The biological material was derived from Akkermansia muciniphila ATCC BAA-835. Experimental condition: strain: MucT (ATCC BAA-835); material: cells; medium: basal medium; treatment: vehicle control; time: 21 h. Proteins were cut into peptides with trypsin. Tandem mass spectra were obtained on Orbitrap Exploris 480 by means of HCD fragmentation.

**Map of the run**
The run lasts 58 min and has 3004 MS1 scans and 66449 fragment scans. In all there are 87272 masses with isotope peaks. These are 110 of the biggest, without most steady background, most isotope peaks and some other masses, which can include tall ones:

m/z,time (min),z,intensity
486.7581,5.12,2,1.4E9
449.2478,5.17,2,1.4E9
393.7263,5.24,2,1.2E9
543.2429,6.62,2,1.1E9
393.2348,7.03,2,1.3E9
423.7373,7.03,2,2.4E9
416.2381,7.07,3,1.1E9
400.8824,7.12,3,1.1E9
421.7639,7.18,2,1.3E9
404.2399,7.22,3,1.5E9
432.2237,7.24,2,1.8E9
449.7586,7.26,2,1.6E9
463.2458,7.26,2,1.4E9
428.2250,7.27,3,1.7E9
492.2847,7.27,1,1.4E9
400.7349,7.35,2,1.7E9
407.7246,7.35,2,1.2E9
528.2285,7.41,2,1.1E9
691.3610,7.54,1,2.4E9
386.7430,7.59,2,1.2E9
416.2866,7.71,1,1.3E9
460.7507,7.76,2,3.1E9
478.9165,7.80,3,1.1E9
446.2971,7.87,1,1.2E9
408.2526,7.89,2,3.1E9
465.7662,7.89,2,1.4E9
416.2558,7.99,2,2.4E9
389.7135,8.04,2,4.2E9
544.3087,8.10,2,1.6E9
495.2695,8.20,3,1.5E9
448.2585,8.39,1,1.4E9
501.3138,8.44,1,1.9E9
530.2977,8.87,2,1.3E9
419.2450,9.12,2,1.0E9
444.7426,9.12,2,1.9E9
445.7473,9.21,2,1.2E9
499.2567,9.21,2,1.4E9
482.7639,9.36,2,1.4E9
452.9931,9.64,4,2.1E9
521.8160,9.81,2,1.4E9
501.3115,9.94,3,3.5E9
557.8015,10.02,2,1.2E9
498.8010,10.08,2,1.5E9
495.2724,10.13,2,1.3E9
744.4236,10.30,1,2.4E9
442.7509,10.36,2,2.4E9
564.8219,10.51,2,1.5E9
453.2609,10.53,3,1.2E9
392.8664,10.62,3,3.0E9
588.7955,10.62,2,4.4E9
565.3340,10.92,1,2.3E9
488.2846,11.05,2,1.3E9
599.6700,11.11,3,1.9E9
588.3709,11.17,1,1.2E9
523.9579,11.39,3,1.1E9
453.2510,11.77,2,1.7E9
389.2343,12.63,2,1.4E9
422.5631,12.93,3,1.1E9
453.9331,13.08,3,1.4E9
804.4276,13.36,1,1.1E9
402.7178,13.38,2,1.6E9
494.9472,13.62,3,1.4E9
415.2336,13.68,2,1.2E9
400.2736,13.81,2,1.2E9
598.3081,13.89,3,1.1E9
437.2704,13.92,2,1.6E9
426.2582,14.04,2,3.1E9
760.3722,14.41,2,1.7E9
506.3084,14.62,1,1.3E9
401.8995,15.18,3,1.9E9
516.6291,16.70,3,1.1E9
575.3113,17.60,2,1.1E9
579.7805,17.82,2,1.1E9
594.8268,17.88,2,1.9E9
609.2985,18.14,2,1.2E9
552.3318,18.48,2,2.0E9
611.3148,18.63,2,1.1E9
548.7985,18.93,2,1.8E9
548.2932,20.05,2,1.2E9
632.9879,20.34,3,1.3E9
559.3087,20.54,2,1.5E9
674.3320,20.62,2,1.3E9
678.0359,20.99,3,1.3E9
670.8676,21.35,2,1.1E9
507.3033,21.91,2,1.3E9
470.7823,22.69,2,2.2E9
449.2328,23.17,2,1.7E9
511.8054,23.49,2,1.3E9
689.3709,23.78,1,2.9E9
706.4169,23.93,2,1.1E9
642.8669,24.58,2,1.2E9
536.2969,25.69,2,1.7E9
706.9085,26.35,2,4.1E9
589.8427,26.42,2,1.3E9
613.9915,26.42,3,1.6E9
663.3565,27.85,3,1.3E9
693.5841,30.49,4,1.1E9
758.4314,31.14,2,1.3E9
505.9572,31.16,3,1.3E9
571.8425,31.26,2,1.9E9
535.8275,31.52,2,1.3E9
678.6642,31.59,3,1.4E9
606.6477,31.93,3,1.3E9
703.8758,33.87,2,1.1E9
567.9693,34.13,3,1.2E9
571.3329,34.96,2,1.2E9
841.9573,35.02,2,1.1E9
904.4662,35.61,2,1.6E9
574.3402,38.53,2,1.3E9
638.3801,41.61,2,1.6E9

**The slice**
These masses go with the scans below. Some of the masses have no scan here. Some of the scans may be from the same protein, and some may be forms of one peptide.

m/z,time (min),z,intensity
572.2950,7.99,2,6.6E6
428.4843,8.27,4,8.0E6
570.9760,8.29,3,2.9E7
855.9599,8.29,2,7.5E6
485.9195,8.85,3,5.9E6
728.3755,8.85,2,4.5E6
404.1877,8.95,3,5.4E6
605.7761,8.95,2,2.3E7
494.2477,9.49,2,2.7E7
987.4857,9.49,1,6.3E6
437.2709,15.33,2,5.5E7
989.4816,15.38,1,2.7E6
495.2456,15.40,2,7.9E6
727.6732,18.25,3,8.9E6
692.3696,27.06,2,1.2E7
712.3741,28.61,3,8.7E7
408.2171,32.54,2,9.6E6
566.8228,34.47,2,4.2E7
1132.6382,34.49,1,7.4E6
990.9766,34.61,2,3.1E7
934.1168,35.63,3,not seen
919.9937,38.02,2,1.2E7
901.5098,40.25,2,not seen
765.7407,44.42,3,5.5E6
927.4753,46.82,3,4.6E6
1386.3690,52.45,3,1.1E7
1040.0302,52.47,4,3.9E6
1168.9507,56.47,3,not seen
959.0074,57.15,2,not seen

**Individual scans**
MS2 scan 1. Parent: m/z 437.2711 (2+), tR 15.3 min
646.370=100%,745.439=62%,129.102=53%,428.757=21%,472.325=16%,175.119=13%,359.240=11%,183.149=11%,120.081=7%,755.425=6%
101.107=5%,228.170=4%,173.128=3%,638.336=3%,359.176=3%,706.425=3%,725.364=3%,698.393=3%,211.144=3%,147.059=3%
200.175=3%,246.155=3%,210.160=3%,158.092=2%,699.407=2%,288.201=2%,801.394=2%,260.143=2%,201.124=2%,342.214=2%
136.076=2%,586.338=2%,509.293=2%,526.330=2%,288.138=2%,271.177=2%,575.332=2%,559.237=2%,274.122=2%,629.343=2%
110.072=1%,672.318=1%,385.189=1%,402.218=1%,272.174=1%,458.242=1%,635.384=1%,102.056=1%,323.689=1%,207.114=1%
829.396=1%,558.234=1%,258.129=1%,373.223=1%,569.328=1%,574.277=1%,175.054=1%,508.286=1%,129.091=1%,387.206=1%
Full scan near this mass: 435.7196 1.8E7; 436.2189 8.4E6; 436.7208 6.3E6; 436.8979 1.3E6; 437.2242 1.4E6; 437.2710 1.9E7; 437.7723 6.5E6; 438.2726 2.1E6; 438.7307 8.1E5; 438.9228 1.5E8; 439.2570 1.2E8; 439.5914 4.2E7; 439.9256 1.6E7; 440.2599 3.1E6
Peptide matches:
1) KMAAAILR (prob. 90%)
2) KMAAIALR (prob. 5%)
Source protein: Putative Peptidoglycan domain protein (AMLFYP55_01634, A0A6N2RIP9)
Peak identities, taking the likeliest candidate:
175.119 y1+
288.201 y2+
472.325 y4+
745.439 y7+
373.223 y7++
260.143 b2+
402.218 b4+
586.338 b6+
158.092 y1-NH3+
271.177 y2-NH3+
526.330 y5-NH3+
385.189 b4-NH3+
101.107 a1+
428.757 parent-NH3++
274.122 int MAA

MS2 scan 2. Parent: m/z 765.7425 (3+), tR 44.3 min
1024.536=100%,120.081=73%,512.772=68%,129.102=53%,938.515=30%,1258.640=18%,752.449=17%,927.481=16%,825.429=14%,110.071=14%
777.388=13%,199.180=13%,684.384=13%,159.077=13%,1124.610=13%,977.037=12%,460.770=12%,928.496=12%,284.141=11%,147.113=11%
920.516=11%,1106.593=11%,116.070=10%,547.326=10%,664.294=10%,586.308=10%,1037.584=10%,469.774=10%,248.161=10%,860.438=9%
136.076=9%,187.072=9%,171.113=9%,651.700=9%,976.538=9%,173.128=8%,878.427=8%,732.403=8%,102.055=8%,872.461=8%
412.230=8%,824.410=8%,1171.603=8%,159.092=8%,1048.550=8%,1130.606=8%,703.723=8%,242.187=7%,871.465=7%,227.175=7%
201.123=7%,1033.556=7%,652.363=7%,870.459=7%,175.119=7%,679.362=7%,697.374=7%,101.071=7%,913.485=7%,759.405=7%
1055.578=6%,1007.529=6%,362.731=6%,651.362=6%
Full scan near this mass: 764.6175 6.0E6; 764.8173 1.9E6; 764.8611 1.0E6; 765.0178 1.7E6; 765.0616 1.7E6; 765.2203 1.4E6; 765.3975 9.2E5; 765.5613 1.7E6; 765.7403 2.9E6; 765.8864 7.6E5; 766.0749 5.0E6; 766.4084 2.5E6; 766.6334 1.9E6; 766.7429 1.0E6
Peptide matches:
1) GEPWKVAGIVSFPGWHWLTK (prob. 99%)
Source protein: FtsX-like permease family protein (Amuc_0334, B2UMW7)
Peak identities:
147.113 y1+
248.161 y2+
547.326 y4+
684.384 y5+
870.459 y6+
927.481 y7+
1024.536 y8+
512.772 y8++
1171.603 y9+
586.308 y9++
1258.640 y10+
679.362 y11++
703.723 y18+++
187.072 b2+
697.374 b6+
825.429 b8+
938.515 b9+
1037.584 b10+
1124.610 b11+
129.102 y1-H2O+
116.070 y2-NH3++
1106.593 b11-H2O+
159.077 a2+
171.113 int VA
284.141 int PW
777.388 int PGWHWL
102.055 imm(E)
110.071 imm(H)
120.081 imm(F)
159.092 imm(W)
871.465 y6+ isotope
872.461 y6+ 2nd isotope

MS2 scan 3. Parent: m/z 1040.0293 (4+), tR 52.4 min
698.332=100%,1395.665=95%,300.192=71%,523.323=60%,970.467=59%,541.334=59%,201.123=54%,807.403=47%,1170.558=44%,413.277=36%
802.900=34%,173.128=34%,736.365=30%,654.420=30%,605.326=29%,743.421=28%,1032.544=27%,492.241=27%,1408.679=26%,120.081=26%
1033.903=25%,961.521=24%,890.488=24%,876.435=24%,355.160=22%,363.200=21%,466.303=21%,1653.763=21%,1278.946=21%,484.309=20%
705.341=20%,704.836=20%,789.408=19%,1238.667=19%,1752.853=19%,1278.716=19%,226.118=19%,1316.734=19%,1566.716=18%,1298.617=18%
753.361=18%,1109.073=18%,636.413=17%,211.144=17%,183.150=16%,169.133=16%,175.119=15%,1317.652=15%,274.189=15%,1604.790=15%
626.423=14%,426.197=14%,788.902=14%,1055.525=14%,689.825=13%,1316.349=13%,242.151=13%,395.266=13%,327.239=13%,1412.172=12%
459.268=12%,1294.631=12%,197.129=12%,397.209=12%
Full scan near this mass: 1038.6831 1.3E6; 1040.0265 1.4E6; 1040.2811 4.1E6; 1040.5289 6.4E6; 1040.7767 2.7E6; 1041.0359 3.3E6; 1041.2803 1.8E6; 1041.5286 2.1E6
Peptide matches:
1) SIVLAGIPVAEMAGGSHPLFNPVFVSGNPQEAYAMLESTR (prob. 90%)
Source protein: FtsX-like permease family protein (Amuc_0334, B2UMW7)
Peak identities:
175.119 y1+
363.200 y3+
492.241 y4+
605.326 y5+
736.365 y6+
807.403 y7+
970.467 y8+
1170.558 y10+
1298.617 y11+
1395.665 y12+
698.332 y12++
1566.716 y14+
1653.763 y15+
201.123 b2+
300.192 b3+
413.277 b4+
484.309 b5+
541.334 b6+
654.420 b7+
689.825 y12-NH3++
395.266 b4-H2O+
466.303 b5-H2O+
523.323 b6-H2O+
636.413 b7-H2O+
173.128 a2+
626.423 a7+
169.133 int PV-CO
183.150 int IP-CO
197.129 int PV
211.144 int IP
226.118 int PQ
242.151 int LAG
355.160 int PQE
397.209 int PVAE
426.197 int PQEA
120.081 imm(F)

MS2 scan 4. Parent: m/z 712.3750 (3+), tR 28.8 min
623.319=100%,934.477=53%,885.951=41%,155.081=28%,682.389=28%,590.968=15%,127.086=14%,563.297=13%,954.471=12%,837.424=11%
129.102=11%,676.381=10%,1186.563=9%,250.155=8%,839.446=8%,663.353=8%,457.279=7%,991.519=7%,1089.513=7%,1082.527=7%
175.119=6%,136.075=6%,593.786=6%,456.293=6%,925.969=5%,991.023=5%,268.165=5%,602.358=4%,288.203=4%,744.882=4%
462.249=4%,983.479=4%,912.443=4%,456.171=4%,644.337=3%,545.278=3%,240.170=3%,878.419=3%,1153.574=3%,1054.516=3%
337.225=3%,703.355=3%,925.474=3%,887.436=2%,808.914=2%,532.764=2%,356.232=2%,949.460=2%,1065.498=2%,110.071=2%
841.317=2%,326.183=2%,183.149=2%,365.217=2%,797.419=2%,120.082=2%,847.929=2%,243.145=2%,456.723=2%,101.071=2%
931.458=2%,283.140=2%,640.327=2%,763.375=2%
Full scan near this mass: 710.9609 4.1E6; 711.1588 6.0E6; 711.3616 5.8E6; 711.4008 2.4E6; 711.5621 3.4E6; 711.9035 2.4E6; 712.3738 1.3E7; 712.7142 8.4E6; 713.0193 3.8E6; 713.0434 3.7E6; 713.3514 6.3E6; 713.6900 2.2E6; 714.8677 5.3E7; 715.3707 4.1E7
Peptide matches:
1) GPLPPGQYPQFRDPELPAR (prob. 99%)
Source protein: FtsX-like permease family protein (Amuc_0334, B2UMW7)
Peak identities:
175.119 y1+
456.293 y4+
682.389 y6+
797.419 y7+
663.353 y11++
744.882 y12++
808.914 y13++
837.424 y14++
885.951 y15++
934.477 y16++
623.319 y16+++
991.023 y17++
155.081 b2+
268.165 b3+
365.217 b4+
326.183 y3-NH3+
925.474 y16-H2O++
925.969 y16-NH3++
250.155 b3-H2O+
127.086 a2+
240.170 a3+
337.225 a4+
283.140 int PGQ
101.071 imm(Q)
120.082 imm(F)
136.075 imm(Y)
991.519 y17++ isotope

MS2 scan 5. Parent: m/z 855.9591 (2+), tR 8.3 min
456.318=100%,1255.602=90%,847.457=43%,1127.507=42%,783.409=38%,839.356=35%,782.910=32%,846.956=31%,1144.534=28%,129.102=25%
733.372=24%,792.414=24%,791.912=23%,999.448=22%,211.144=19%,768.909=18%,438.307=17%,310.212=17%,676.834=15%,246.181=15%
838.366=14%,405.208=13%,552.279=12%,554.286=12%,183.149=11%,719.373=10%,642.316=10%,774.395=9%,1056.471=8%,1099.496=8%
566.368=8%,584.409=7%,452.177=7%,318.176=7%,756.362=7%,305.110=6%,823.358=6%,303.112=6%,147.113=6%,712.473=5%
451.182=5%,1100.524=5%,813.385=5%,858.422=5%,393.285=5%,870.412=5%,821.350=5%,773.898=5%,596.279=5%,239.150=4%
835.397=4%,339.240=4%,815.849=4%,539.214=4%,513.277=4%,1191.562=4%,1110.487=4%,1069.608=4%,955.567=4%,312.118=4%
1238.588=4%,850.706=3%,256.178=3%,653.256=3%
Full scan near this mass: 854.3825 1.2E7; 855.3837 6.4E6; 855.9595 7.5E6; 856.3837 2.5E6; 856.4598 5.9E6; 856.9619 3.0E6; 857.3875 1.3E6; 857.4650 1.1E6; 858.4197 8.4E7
Peptide matches:
1) VREQENGGEGAKPLVK (prob. 99%)
Source protein: FtsX-like permease family protein (Amuc_0334, B2UMW7)
Peak identities:
147.113 y1+
246.181 y2+
456.318 y4+
584.409 y5+
712.473 y7+
1069.608 y11+
256.178 b2+
513.277 b4+
642.316 b5+
756.362 b6+
813.385 b7+
870.412 b8+
999.448 b9+
1056.471 b10+
1127.507 b11+
1255.602 b12+
676.834 b13++
733.372 b14++
782.910 b15++
129.102 y1-H2O+
438.307 y4-H2O+
719.373 y14-H2O++
239.150 b2-NH3+
1110.487 b11-NH3+
1238.588 b12-NH3+
773.898 b15-H2O++
774.395 b15-NH3++
846.956 parent-H2O++
183.149 int PL-CO
211.144 int PL
310.212 int PLV
339.240 int KPL
783.409 b15++ isotope
847.457 parent-H2O++ isotope

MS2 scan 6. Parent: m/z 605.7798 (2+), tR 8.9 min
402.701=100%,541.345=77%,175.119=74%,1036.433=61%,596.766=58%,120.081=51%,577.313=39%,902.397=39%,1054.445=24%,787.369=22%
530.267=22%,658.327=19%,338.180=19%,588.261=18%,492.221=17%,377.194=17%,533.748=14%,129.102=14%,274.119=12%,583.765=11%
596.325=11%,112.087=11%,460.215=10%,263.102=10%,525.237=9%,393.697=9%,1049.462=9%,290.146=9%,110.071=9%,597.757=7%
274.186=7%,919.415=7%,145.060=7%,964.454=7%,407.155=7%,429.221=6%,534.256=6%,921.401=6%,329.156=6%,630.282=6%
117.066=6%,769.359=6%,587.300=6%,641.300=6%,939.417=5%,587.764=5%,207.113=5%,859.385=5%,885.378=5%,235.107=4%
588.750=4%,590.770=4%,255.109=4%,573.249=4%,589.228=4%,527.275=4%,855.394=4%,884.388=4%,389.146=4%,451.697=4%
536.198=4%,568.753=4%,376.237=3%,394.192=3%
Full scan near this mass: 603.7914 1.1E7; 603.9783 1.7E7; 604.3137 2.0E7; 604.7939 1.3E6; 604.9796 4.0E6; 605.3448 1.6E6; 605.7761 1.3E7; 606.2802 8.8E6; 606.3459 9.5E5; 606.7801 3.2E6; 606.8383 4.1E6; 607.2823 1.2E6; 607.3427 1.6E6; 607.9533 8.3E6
Peptide matches:
1) GSFDEQTRDR (prob. 90%)
Source protein: FtsX-like permease family protein (Amuc_0334, B2UMW7)
Peak identities:
175.119 y1+
290.146 y2+
338.180 y5++
402.701 y6++
919.415 y7+
460.215 y7++
533.748 y8++
145.060 b2+
407.155 b4+
536.198 b5+
921.401 b8+
1036.433 b9+
429.221 y3-NH3+
530.267 y4-NH3+
658.327 y5-NH3+
787.369 y6-NH3+
393.697 y6-H2O++
394.192 y6-NH3++
902.397 y7-NH3+
451.697 y7-NH3++
1049.462 y8-NH3+
525.237 y8-NH3++
568.753 y9-NH3++
274.119 b3-H2O+
389.146 b4-H2O+
117.066 a2+
596.766 parent-H2O++
207.113 int SF-CO
235.107 int SF
263.102 int FD
112.087 imm(R-NH3)
120.081 imm(F)

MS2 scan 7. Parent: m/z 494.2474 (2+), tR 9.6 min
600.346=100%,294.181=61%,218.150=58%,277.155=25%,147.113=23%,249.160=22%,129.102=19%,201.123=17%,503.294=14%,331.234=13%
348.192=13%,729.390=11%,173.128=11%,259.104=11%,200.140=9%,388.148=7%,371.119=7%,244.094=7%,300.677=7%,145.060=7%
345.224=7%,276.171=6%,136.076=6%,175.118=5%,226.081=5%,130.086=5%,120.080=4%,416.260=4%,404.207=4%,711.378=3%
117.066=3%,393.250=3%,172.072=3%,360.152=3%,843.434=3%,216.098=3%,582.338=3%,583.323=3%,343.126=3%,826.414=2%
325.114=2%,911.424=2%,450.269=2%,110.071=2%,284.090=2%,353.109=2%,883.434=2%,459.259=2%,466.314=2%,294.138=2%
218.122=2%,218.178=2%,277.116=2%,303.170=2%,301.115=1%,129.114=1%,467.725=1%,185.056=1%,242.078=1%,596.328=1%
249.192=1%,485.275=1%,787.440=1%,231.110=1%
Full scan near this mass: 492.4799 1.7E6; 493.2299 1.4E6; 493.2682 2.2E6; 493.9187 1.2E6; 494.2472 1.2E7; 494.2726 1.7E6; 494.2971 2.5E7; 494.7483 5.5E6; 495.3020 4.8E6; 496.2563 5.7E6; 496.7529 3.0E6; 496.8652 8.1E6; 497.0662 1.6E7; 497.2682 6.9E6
Peptide matches:
1) SGNEPSAGIR (prob. 99%)
Source protein: FtsX-like permease family protein (Amuc_0334, B2UMW7)
Peak identities:
175.118 y1+
345.224 y3+
416.260 y4+
503.294 y5+
600.346 y6+
300.677 y6++
729.390 y7+
843.434 y8+
145.060 b2+
259.104 b3+
388.148 b4+
582.338 y6-H2O+
583.323 y6-NH3+
711.378 y7-H2O+
826.414 y8-NH3+
883.434 y9-NH3+
242.078 b3-NH3+
371.119 b4-NH3+
117.066 a2+
231.110 a3+
360.152 a4+
216.098 int SAG
301.115 int GNE
129.114 imm(R)

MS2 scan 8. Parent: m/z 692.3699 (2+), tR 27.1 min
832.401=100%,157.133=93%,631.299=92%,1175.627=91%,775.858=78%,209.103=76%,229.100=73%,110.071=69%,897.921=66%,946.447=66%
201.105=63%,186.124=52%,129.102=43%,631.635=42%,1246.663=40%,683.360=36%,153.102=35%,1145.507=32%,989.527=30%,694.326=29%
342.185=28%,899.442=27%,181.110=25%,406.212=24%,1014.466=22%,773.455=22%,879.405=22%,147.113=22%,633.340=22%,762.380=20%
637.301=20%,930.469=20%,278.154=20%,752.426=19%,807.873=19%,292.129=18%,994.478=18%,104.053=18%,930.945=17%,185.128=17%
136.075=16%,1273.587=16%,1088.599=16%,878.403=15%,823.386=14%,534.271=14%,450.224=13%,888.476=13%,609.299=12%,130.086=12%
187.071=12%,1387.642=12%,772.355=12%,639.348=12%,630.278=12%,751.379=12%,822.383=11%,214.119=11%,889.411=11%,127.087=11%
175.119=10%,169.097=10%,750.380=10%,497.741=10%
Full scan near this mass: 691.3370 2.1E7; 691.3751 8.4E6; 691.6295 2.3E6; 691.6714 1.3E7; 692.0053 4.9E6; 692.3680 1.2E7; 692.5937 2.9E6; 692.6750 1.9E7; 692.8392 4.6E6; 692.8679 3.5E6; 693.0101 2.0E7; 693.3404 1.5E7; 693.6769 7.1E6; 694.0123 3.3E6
Peptide matches:
1) HASVTDLLSVREG (prob. 90%)
Source protein: FtsX-like permease family protein (Amuc_0334, B2UMW7)
Peak identities:
773.455 y7+
888.476 y8+
989.527 y9+
1088.599 y10+
1175.627 y11+
1246.663 y12+
209.103 b2+
187.071 y2-H2O+
181.110 a2+
683.360 parent-H2O++
110.071 imm(H)
Probably mixed in: AIPMIYNKMDHEVQGAMK, 3+, precursor 692.67. Ions: y1+ 147.113, b2+ 185.128, y2+ 278.154, y4+ 406.212, y5+ 534.271, y6+ 633.340, y7+ 762.380, y8+ 899.442, y9+ 1014.466, y10+ 1145.507, y12+ 1387.642

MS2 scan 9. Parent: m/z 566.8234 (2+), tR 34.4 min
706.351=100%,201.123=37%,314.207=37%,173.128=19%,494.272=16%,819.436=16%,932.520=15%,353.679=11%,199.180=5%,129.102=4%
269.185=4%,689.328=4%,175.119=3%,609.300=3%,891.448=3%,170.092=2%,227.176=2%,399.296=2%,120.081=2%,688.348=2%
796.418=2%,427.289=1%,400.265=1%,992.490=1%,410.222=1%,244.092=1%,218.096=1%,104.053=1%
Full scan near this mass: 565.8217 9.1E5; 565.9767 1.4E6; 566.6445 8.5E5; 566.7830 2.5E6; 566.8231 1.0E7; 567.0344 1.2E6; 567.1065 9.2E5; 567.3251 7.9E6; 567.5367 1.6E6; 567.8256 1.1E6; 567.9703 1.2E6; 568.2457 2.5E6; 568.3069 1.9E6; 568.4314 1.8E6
Peptide matches:
1) SLLIPDTFAR (prob. 99%)
Source protein: FtsX-like permease family protein (Amuc_0334, B2UMW7)
Peak identities:
175.119 y1+
494.272 y4+
609.300 y5+
706.351 y6+
353.679 y6++
819.436 y7+
410.222 y7++
932.520 y8+
201.123 b2+
314.207 b3+
427.289 b4+
689.328 y6-NH3+
173.128 a2+
399.296 a4+
199.180 int LL-CO
227.176 int LL
120.081 imm(F)

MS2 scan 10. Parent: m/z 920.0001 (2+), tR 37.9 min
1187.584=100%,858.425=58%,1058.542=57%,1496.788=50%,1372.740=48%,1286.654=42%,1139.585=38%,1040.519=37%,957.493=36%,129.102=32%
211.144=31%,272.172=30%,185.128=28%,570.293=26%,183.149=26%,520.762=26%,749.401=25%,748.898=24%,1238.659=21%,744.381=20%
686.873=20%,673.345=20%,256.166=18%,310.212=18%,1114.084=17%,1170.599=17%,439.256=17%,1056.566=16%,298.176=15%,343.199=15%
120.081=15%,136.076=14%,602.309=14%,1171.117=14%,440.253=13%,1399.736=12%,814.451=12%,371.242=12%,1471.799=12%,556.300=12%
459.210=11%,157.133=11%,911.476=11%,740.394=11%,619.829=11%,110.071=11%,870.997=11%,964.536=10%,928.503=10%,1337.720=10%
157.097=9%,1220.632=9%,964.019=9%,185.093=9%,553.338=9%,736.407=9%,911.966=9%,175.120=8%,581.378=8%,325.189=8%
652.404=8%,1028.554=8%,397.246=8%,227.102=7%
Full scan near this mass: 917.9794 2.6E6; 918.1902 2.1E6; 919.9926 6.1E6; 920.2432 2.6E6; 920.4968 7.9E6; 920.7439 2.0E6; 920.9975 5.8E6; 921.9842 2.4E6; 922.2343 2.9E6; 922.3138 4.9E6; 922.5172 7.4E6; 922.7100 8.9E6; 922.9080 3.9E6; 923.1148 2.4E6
Peptide matches:
1) LAASPLVETVNAACQVPR (prob. 90%)
Source protein: FtsX-like permease family protein (Amuc_0334, B2UMW7)
Peak identities:
175.120 y1+
272.172 y2+
371.242 y3+
602.309 y5+
673.345 y6+
744.381 y7+
858.425 y8+
957.493 y9+
1058.542 y10+
1187.584 y11+
1286.654 y12+
1399.736 y13+
1496.788 y14+
748.898 y14++
185.128 b2+
256.166 b3+
343.199 b4+
440.253 b5+
553.338 b6+
652.404 b7+
325.189 b4-H2O+
157.133 a2+
911.476 parent-NH3++
157.097 int SP-CO
183.149 int PL-CO
185.093 int SP
211.144 int PL
298.176 int SPL
310.212 int PLV
397.246 int SPLV
439.256 int PLVE
749.401 y14++ isotope

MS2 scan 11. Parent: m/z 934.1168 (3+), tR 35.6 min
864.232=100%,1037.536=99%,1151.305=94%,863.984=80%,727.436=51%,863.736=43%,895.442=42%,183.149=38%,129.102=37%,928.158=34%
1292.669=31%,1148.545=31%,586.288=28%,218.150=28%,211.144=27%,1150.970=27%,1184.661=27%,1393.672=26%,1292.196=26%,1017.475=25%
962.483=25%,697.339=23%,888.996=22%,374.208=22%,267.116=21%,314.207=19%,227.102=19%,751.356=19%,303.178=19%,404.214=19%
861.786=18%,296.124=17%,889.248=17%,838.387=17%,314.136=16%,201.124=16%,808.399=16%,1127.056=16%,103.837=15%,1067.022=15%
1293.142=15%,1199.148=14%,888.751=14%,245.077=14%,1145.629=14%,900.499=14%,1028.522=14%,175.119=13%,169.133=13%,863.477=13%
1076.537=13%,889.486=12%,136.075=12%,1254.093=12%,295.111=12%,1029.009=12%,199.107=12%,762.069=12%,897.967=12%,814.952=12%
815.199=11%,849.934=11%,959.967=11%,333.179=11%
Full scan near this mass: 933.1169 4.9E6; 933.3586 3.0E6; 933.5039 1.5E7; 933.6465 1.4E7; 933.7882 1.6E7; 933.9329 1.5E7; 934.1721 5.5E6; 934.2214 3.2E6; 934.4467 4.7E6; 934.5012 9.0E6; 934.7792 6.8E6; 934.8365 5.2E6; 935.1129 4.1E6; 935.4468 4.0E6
Peptide matches:
1) MYPIYVDEPDIAPAQMKSPGFSGMR (prob. 90%)
Source protein: FtsX-like permease family protein (Amuc_0334, B2UMW7)
Peak identities:
175.119 y1+
751.356 y7+
838.387 y8+
1393.672 y13+
697.339 y13++
895.442 y17++
959.967 y18++
1017.475 y19++
1067.022 y20++
1148.545 y21++
295.111 b2+
267.116 a2+
136.075 imm(Y)

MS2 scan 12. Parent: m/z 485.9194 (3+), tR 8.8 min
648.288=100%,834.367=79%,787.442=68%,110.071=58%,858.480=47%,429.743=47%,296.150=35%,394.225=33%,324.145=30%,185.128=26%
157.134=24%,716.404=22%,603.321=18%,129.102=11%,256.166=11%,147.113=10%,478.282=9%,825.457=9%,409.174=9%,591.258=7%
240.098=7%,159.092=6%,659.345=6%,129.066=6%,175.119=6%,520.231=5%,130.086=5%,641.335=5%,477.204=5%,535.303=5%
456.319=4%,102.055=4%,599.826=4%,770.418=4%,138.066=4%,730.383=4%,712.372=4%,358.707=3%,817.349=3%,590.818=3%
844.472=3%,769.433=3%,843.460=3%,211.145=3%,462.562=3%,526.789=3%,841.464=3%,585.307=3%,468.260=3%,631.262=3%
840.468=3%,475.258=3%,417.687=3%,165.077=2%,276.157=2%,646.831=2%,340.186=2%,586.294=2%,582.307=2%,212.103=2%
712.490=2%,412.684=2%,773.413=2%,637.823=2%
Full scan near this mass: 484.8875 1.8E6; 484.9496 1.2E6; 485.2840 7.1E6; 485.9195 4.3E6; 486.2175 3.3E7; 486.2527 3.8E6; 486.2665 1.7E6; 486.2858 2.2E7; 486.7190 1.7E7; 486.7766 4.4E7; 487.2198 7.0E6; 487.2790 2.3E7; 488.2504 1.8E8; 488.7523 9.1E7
Peptide matches:
1) EQENGGEGAKPLVK (prob. 90%)
Source protein: FtsX-like permease family protein (Amuc_0334, B2UMW7)
Peak identities:
147.113 y1+
456.319 y4+
478.282 y10++
535.303 y11++
599.826 y12++
129.102 y1-H2O+
130.086 y1-NH3+
526.789 y11-NH3++
590.818 y12-H2O++
240.098 b2-H2O+
102.055 a1+
Probably mixed in: IAALQRGDK, 2+, precursor 486.29. Ions: b2+ 185.128, b3+ 256.166, y4+ 475.258, y5+ 603.321, y6+ 716.404, y7+ 787.442, b8+ 825.457, y8+ 858.480

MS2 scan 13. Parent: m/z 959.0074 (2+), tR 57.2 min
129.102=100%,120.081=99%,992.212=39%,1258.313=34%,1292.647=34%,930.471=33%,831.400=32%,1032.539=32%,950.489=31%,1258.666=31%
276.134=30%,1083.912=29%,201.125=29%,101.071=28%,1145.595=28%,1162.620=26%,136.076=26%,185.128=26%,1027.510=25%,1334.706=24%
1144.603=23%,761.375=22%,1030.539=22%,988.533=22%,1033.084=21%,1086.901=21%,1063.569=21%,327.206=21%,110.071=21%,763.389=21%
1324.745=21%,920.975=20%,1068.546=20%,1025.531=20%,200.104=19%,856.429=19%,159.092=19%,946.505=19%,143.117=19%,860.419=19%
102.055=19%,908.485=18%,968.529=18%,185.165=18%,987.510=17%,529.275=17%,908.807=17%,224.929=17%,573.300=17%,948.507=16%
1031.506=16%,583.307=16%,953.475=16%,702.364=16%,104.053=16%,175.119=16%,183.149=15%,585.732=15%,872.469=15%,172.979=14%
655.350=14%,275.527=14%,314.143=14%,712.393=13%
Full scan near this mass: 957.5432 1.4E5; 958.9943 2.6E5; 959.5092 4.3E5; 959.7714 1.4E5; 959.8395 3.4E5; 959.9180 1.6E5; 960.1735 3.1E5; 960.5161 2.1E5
Peptide matches:
1) TVGLKVGDDLM[+15.9949]LVNPSSR (prob. 90%)
Source protein: FtsX-like permease family protein (Amuc_0334, B2UMW7)
Peak identities:
175.119 y1+
1032.539 y9+
908.485 y17++
201.125 b2+
1145.595 b11+
573.300 b11++
1258.666 b12+
950.489 parent-NH3++
104.053 imm(M)

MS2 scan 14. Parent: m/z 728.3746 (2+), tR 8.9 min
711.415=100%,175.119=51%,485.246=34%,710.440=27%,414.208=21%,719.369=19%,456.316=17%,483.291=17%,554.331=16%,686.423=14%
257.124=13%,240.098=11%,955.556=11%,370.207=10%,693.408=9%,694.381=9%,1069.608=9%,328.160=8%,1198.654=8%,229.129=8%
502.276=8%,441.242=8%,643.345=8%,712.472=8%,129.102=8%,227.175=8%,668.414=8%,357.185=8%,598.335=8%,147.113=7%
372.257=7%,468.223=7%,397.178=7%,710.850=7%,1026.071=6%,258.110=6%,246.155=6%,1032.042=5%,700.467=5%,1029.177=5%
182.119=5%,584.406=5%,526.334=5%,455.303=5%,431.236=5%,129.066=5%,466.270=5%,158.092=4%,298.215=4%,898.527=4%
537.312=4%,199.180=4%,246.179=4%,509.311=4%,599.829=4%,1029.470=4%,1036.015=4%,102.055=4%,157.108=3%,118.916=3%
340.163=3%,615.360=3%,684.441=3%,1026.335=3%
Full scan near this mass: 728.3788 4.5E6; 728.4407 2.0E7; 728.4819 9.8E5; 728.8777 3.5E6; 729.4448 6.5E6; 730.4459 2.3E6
The same neutral mass as scan 12, at another charge and at about the same time. Shared peaks include scan 12's y1+, y4+ and y12++.
Peptide matches:
1) EQENGGEGAKPLVK (prob. 99%)
Source protein: FtsX-like permease family protein (Amuc_0334, B2UMW7)
Peak identities:
147.113 y1+
246.179 y2+
456.316 y4+
584.406 y5+
712.472 y7+
898.527 y9+
955.556 y10+
1069.608 y11+
1198.654 y12+
599.829 y12++
258.110 b2+
129.102 y1-H2O+
240.098 b2-H2O+
102.055 a1+
719.369 parent-H2O++

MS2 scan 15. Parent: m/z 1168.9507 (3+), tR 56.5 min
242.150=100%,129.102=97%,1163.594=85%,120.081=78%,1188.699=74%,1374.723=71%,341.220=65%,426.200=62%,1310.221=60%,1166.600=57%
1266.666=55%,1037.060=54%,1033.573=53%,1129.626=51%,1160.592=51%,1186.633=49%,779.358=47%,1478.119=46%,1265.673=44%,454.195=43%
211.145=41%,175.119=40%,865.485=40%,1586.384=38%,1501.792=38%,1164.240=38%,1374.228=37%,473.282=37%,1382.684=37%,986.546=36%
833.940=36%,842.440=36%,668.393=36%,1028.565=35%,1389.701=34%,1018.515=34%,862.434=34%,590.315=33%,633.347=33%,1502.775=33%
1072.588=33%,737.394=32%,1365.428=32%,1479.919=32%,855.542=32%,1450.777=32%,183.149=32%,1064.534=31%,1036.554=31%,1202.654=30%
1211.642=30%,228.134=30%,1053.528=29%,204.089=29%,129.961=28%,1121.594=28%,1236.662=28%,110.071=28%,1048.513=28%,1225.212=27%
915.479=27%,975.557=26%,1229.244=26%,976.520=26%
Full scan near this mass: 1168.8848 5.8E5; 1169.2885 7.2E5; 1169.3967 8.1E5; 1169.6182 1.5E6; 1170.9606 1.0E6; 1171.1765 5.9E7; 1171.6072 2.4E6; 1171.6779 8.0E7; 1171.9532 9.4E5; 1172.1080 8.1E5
Peptide matches: unidentified

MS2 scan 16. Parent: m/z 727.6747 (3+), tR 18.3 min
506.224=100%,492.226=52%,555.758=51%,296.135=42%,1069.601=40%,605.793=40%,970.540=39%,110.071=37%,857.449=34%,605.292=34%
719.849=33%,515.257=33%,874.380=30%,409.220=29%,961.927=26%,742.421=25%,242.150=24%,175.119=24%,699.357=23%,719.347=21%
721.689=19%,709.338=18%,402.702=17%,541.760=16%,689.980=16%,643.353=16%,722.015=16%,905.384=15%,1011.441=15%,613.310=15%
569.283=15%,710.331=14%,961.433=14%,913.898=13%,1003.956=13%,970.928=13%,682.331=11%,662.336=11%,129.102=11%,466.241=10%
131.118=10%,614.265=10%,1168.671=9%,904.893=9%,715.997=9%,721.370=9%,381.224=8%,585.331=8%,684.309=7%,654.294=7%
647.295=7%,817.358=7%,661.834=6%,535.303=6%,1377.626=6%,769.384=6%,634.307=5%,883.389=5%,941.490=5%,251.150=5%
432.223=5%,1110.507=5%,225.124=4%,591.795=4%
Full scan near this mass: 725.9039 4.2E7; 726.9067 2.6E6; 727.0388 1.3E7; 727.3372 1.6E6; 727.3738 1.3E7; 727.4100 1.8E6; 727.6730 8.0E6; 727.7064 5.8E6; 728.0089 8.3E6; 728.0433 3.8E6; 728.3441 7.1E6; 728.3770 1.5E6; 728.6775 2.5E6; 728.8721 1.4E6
Against scan 6, the neutral mass is about 970.46 Da heavier. Recurring here: that scan's y1+ and y6++. Shifted by that mass: scan 6's b4+ to 1377.626 (b13+ here).
Peptide matches:
1) LQIGCGNERGSFDEQTRDR (prob. 90%)
Source protein: FtsX-like permease family protein (Amuc_0334, B2UMW7)
Peak identities:
175.119 y1+
402.702 y6++
913.898 y16++
647.295 y17+++
689.980 y18+++
242.150 b2+
1377.626 b13+
1003.956 b18++
904.893 y16-H2O++
905.384 y16-NH3++
961.433 y17-H2O++
961.927 y17-NH3++
225.124 b2-NH3+

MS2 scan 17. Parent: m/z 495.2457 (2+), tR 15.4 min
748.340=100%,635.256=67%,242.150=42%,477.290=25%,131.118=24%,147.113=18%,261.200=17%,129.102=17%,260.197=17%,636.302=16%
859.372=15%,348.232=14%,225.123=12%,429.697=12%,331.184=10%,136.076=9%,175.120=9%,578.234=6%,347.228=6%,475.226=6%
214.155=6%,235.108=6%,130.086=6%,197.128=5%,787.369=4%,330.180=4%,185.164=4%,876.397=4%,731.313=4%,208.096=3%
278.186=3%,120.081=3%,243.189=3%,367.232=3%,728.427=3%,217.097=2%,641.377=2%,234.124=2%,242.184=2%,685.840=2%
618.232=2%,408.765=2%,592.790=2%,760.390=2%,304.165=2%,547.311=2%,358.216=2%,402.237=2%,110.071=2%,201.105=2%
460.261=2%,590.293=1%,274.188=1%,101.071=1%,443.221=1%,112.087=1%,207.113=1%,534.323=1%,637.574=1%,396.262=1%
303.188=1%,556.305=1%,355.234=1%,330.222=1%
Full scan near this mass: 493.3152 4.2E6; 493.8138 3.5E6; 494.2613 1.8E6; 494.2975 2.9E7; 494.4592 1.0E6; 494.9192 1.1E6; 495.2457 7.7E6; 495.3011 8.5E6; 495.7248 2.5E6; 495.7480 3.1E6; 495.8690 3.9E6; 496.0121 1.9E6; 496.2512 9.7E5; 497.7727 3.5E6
Peptide matches:
1) LQIGCGNER (prob. 99%)
Source protein: FtsX-like permease family protein (Amuc_0334, B2UMW7)
Peak identities:
175.120 y1+
304.165 y2+
475.226 y4+
578.234 y5+
635.256 y6+
748.340 y7+
876.397 y8+
242.150 b2+
355.234 b3+
618.232 y6-NH3+
731.313 y7-NH3+
859.372 y8-NH3+
429.697 y8-H2O++
225.123 b2-NH3+
214.155 a2+
101.071 imm(Q)
112.087 imm(R-NH3)

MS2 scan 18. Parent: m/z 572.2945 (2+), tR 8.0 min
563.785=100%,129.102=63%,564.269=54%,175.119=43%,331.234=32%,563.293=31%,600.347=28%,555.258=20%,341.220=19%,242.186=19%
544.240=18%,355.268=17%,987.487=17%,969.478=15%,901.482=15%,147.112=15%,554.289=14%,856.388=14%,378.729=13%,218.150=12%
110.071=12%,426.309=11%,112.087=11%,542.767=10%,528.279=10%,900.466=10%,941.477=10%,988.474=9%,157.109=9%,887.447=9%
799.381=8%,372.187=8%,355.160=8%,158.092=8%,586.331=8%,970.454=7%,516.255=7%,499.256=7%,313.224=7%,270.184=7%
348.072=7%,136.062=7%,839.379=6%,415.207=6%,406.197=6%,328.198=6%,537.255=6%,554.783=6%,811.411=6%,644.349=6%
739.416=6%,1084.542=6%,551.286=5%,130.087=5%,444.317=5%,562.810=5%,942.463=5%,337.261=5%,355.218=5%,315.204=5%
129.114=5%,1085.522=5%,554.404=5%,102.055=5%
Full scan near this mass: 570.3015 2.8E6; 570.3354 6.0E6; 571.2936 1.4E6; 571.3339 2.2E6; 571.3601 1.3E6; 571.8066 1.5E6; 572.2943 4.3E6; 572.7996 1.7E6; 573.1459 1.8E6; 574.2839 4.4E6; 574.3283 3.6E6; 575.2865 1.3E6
Against scan 7, this peptide measures about 156.09 Da heavier. The peaks in common include that scan's y1+ and y6+. Shifted by that mass: that scan's b3+ to 415.207 (b4+ here), b4+ to 544.240 (b5+ here).
Peptide matches:
1) RSGNEPSAGIR (prob. 90%)
Source protein: FtsX-like permease family protein (Amuc_0334, B2UMW7)
Peak identities:
175.119 y1+
600.347 y6+
900.466 y9+
987.487 y10+
415.207 b4+
544.240 b5+
799.381 b8+
856.388 b9+
969.478 b10+
157.109 y1-H2O+
158.092 y1-NH3+
328.198 y3-NH3+
970.454 y10-NH3+
839.379 b9-NH3+
129.114 a1+
516.255 a5+
941.477 a10+
563.293 parent-H2O++
563.785 parent-NH3++
102.055 imm(E)
112.087 imm(R-NH3)

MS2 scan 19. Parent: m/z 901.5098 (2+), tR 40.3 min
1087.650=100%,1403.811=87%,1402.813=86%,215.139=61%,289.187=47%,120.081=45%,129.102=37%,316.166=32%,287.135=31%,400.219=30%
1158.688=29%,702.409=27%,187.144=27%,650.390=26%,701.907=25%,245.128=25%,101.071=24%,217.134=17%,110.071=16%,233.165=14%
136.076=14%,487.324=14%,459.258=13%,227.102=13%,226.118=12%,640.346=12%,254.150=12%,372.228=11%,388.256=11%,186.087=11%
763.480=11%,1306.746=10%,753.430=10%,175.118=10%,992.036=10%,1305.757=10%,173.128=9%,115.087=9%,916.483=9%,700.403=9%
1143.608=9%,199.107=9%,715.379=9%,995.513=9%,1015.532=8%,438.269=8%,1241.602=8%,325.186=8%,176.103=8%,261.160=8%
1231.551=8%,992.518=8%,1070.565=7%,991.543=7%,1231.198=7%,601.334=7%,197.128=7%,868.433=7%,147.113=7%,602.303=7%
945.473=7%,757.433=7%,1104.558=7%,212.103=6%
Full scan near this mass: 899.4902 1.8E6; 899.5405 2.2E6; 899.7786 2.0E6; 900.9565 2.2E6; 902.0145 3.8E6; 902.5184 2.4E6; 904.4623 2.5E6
Peptide matches:
1) ITGQPFAPNLIYVQLK (prob. 90%)
Source protein: FtsX-like permease family protein (Amuc_0334, B2UMW7)
Peak identities:
147.113 y1+
388.256 y3+
487.324 y4+
650.390 y5+
1087.650 y9+
1158.688 y10+
1305.757 y11+
1402.813 y12+
701.907 y12++
215.139 b2+
400.219 b4+
715.379 b7+
129.102 y1-H2O+
197.128 b2-H2O+
254.150 b3-H2O+
187.144 a2+
186.087 int GQ
212.103 int PN
217.134 int PF-CO
226.118 int QP
245.128 int PF
287.135 int TGQ
316.166 int PFA
325.186 int PNL
438.269 int PNLI
601.334 int PNLIY
640.346 int PFAPNL
700.403 int PNLIYV
101.071 imm(Q)
120.081 imm(F)
136.076 imm(Y)
702.409 y12++ isotope
1403.811 y12+ isotope

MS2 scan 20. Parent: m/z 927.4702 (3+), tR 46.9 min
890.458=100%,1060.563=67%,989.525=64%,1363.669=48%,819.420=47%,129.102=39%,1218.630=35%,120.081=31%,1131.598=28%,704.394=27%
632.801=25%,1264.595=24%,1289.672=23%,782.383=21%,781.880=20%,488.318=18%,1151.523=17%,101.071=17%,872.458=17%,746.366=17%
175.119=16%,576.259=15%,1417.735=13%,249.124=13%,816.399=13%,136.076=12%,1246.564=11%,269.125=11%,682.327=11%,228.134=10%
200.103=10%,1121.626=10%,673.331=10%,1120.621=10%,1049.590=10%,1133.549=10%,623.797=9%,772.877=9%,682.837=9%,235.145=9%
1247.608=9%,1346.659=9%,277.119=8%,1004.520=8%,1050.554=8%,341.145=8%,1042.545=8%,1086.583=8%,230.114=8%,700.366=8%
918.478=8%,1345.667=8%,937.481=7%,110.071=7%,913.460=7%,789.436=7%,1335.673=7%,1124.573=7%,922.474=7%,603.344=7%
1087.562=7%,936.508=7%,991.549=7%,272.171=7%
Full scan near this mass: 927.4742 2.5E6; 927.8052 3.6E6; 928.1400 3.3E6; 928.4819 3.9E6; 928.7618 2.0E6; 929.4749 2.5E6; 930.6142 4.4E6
Peptide matches:
1) EFAENFRQELVQASAAVADTDSIIR (prob. 99%)
Source protein: FtsX-like permease family protein (Amuc_0334, B2UMW7)
Peak identities:
175.119 y1+
488.318 y4+
603.344 y5+
704.394 y6+
819.420 y7+
890.458 y8+
989.525 y9+
1060.563 y10+
1131.598 y11+
1218.630 y12+
1289.672 y13+
1417.735 y14+
277.119 b2+
1151.523 b9+
576.259 b9++
1264.595 b10+
632.801 b10++
1363.669 b11+
682.327 b11++
746.366 b12++
781.880 b13++
872.458 y8-H2O+
1042.545 y10-H2O+
700.366 y14-H2O++
1086.583 y20-H2O++
623.797 b10-H2O++
1345.667 b11-H2O+
673.331 b11-H2O++
772.877 b13-H2O++
816.399 b14-H2O++
249.124 a2+
1335.673 a11+
200.103 int QA
228.134 int VQ
230.114 int ASA
101.071 imm(Q)
120.081 imm(F)
782.383 b13++ isotope
1346.659 b11-H2O+ isotope

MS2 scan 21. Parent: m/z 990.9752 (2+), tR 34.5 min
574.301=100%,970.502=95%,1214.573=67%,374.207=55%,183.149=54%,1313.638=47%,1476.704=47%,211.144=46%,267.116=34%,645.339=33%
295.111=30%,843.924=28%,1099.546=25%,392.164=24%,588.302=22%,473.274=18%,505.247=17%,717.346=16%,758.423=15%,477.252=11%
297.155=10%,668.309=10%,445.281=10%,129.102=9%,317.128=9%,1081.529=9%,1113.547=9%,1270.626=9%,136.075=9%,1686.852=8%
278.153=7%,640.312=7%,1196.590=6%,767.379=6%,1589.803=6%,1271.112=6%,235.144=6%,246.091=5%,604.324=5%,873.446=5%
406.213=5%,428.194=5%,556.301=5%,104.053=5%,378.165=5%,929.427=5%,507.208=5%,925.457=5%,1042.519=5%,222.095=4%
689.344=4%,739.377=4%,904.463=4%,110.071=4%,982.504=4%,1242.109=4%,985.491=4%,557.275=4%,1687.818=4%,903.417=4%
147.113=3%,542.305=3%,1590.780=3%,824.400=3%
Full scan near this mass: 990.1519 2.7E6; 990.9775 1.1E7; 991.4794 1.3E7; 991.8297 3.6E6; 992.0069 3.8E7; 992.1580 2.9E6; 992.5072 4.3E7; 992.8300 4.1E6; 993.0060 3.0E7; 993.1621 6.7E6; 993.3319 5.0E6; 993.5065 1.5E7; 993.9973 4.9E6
Peptide matches:
1) MYPIYVDEPDIAPAQMK (prob. 99%)
Source protein: FtsX-like permease family protein (Amuc_0334, B2UMW7)
Peak identities:
147.113 y1+
278.153 y2+
406.213 y3+
477.252 y4+
574.301 y5+
645.339 y6+
758.423 y7+
873.446 y8+
970.502 y9+
1099.546 y10+
1214.573 y11+
1313.638 y12+
1476.704 y13+
1686.852 y15+
843.924 y15++
925.457 y16++
295.111 b2+
392.164 b3+
505.247 b4+
668.309 b5+
767.379 b6+
129.102 y1-H2O+
557.275 y5-NH3+
1081.529 y10-H2O+
267.116 a2+
640.312 a5+
183.149 int PI-CO
211.144 int PI
297.155 int PAQ
374.207 int YPI
378.165 int YVD
428.194 int PAQM
473.274 int PIYV
507.208 int YVDE
588.302 int PIYVD
717.346 int PIYVDE
104.053 imm(M)
136.075 imm(Y)

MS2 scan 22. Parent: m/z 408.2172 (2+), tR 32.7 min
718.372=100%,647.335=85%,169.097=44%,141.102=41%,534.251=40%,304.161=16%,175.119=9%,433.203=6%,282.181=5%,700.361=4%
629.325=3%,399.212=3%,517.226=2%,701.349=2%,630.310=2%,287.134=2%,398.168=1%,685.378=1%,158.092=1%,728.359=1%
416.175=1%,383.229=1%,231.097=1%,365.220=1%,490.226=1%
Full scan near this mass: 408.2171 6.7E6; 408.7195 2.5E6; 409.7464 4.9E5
Peptide matches:
1) RACPAAAR (prob. 30%)
Source protein: Lnb N-terminal periplasmic domain-containing protein (Amuc_1997, B2UP37), if the peptide is right
Peak identities:
175.119 y1+
158.092 y1-NH3+
399.212 parent-H2O++

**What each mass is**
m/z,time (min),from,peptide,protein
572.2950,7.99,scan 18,RSGNEPSAGIR,FtsX-like permease family protein (B2UMW7)
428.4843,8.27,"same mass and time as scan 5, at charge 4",VREQENGGEGAKPLVK,FtsX-like permease family protein (B2UMW7)
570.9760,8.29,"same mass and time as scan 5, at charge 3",VREQENGGEGAKPLVK,FtsX-like permease family protein (B2UMW7)
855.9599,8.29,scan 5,VREQENGGEGAKPLVK,FtsX-like permease family protein (B2UMW7)
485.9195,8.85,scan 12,EQENGGEGAKPLVK,FtsX-like permease family protein (B2UMW7)
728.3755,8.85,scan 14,EQENGGEGAKPLVK,FtsX-like permease family protein (B2UMW7)
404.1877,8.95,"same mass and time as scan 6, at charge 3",GSFDEQTRDR,FtsX-like permease family protein (B2UMW7)
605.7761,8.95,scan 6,GSFDEQTRDR,FtsX-like permease family protein (B2UMW7)
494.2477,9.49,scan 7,SGNEPSAGIR,FtsX-like permease family protein (B2UMW7)
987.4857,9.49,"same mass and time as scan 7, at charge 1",SGNEPSAGIR,FtsX-like permease family protein (B2UMW7)
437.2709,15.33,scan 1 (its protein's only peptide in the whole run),KMAAAILR,Putative Peptidoglycan domain protein (A0A6N2RIP9) (rests on one peptide)
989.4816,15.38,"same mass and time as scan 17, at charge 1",LQIGCGNER,FtsX-like permease family protein (B2UMW7)
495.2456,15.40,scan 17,LQIGCGNER,FtsX-like permease family protein (B2UMW7)
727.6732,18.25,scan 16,LQIGCGNERGSFDEQTRDR,FtsX-like permease family protein (B2UMW7)
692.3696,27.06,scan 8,HASVTDLLSVREG,FtsX-like permease family protein (B2UMW7)
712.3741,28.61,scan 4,GPLPPGQYPQFRDPELPAR,FtsX-like permease family protein (B2UMW7)
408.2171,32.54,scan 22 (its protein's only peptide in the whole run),RACPAAAR (only a guess),"Lnb N-terminal periplasmic domain-containing protein (B2UP37), if the peptide is right (rests on one peptide)"
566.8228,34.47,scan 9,SLLIPDTFAR,FtsX-like permease family protein (B2UMW7)
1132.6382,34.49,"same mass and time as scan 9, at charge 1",SLLIPDTFAR,FtsX-like permease family protein (B2UMW7)
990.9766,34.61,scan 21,MYPIYVDEPDIAPAQMK,FtsX-like permease family protein (B2UMW7)
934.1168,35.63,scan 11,MYPIYVDEPDIAPAQMKSPGFSGMR,FtsX-like permease family protein (B2UMW7)
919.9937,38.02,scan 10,LAASPLVETVNAACQVPR,FtsX-like permease family protein (B2UMW7)
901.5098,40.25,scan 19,ITGQPFAPNLIYVQLK,FtsX-like permease family protein (B2UMW7)
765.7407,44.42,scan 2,GEPWKVAGIVSFPGWHWLTK,FtsX-like permease family protein (B2UMW7)
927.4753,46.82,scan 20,EFAENFRQELVQASAAVADTDSIIR,FtsX-like permease family protein (B2UMW7)
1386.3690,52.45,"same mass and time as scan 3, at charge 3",SIVLAGIPVAEMAGGSHPLFNPVFVSGNPQEAYAMLESTR,FtsX-like permease family protein (B2UMW7)
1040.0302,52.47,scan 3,SIVLAGIPVAEMAGGSHPLFNPVFVSGNPQEAYAMLESTR,FtsX-like permease family protein (B2UMW7)
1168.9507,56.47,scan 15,unassigned,-
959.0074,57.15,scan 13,TVGLKVGDDLM[+15.9949]LVNPSSR,FtsX-like permease family protein (B2UMW7)

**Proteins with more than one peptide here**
- Scans 2, 3, 4, 5, 6, 7, 8, 9, 10, 11, 12, 13, 14, 16, 17, 18, 19, 20 and 21: 18 peptides of FtsX-like permease family protein (Amuc_0334, B2UMW7). These scans cover residues 69-124, 231-246, 253-277, 575-599, 602-669, 672-682, 692-711, 771-786 and 929-941 of its 941 residues.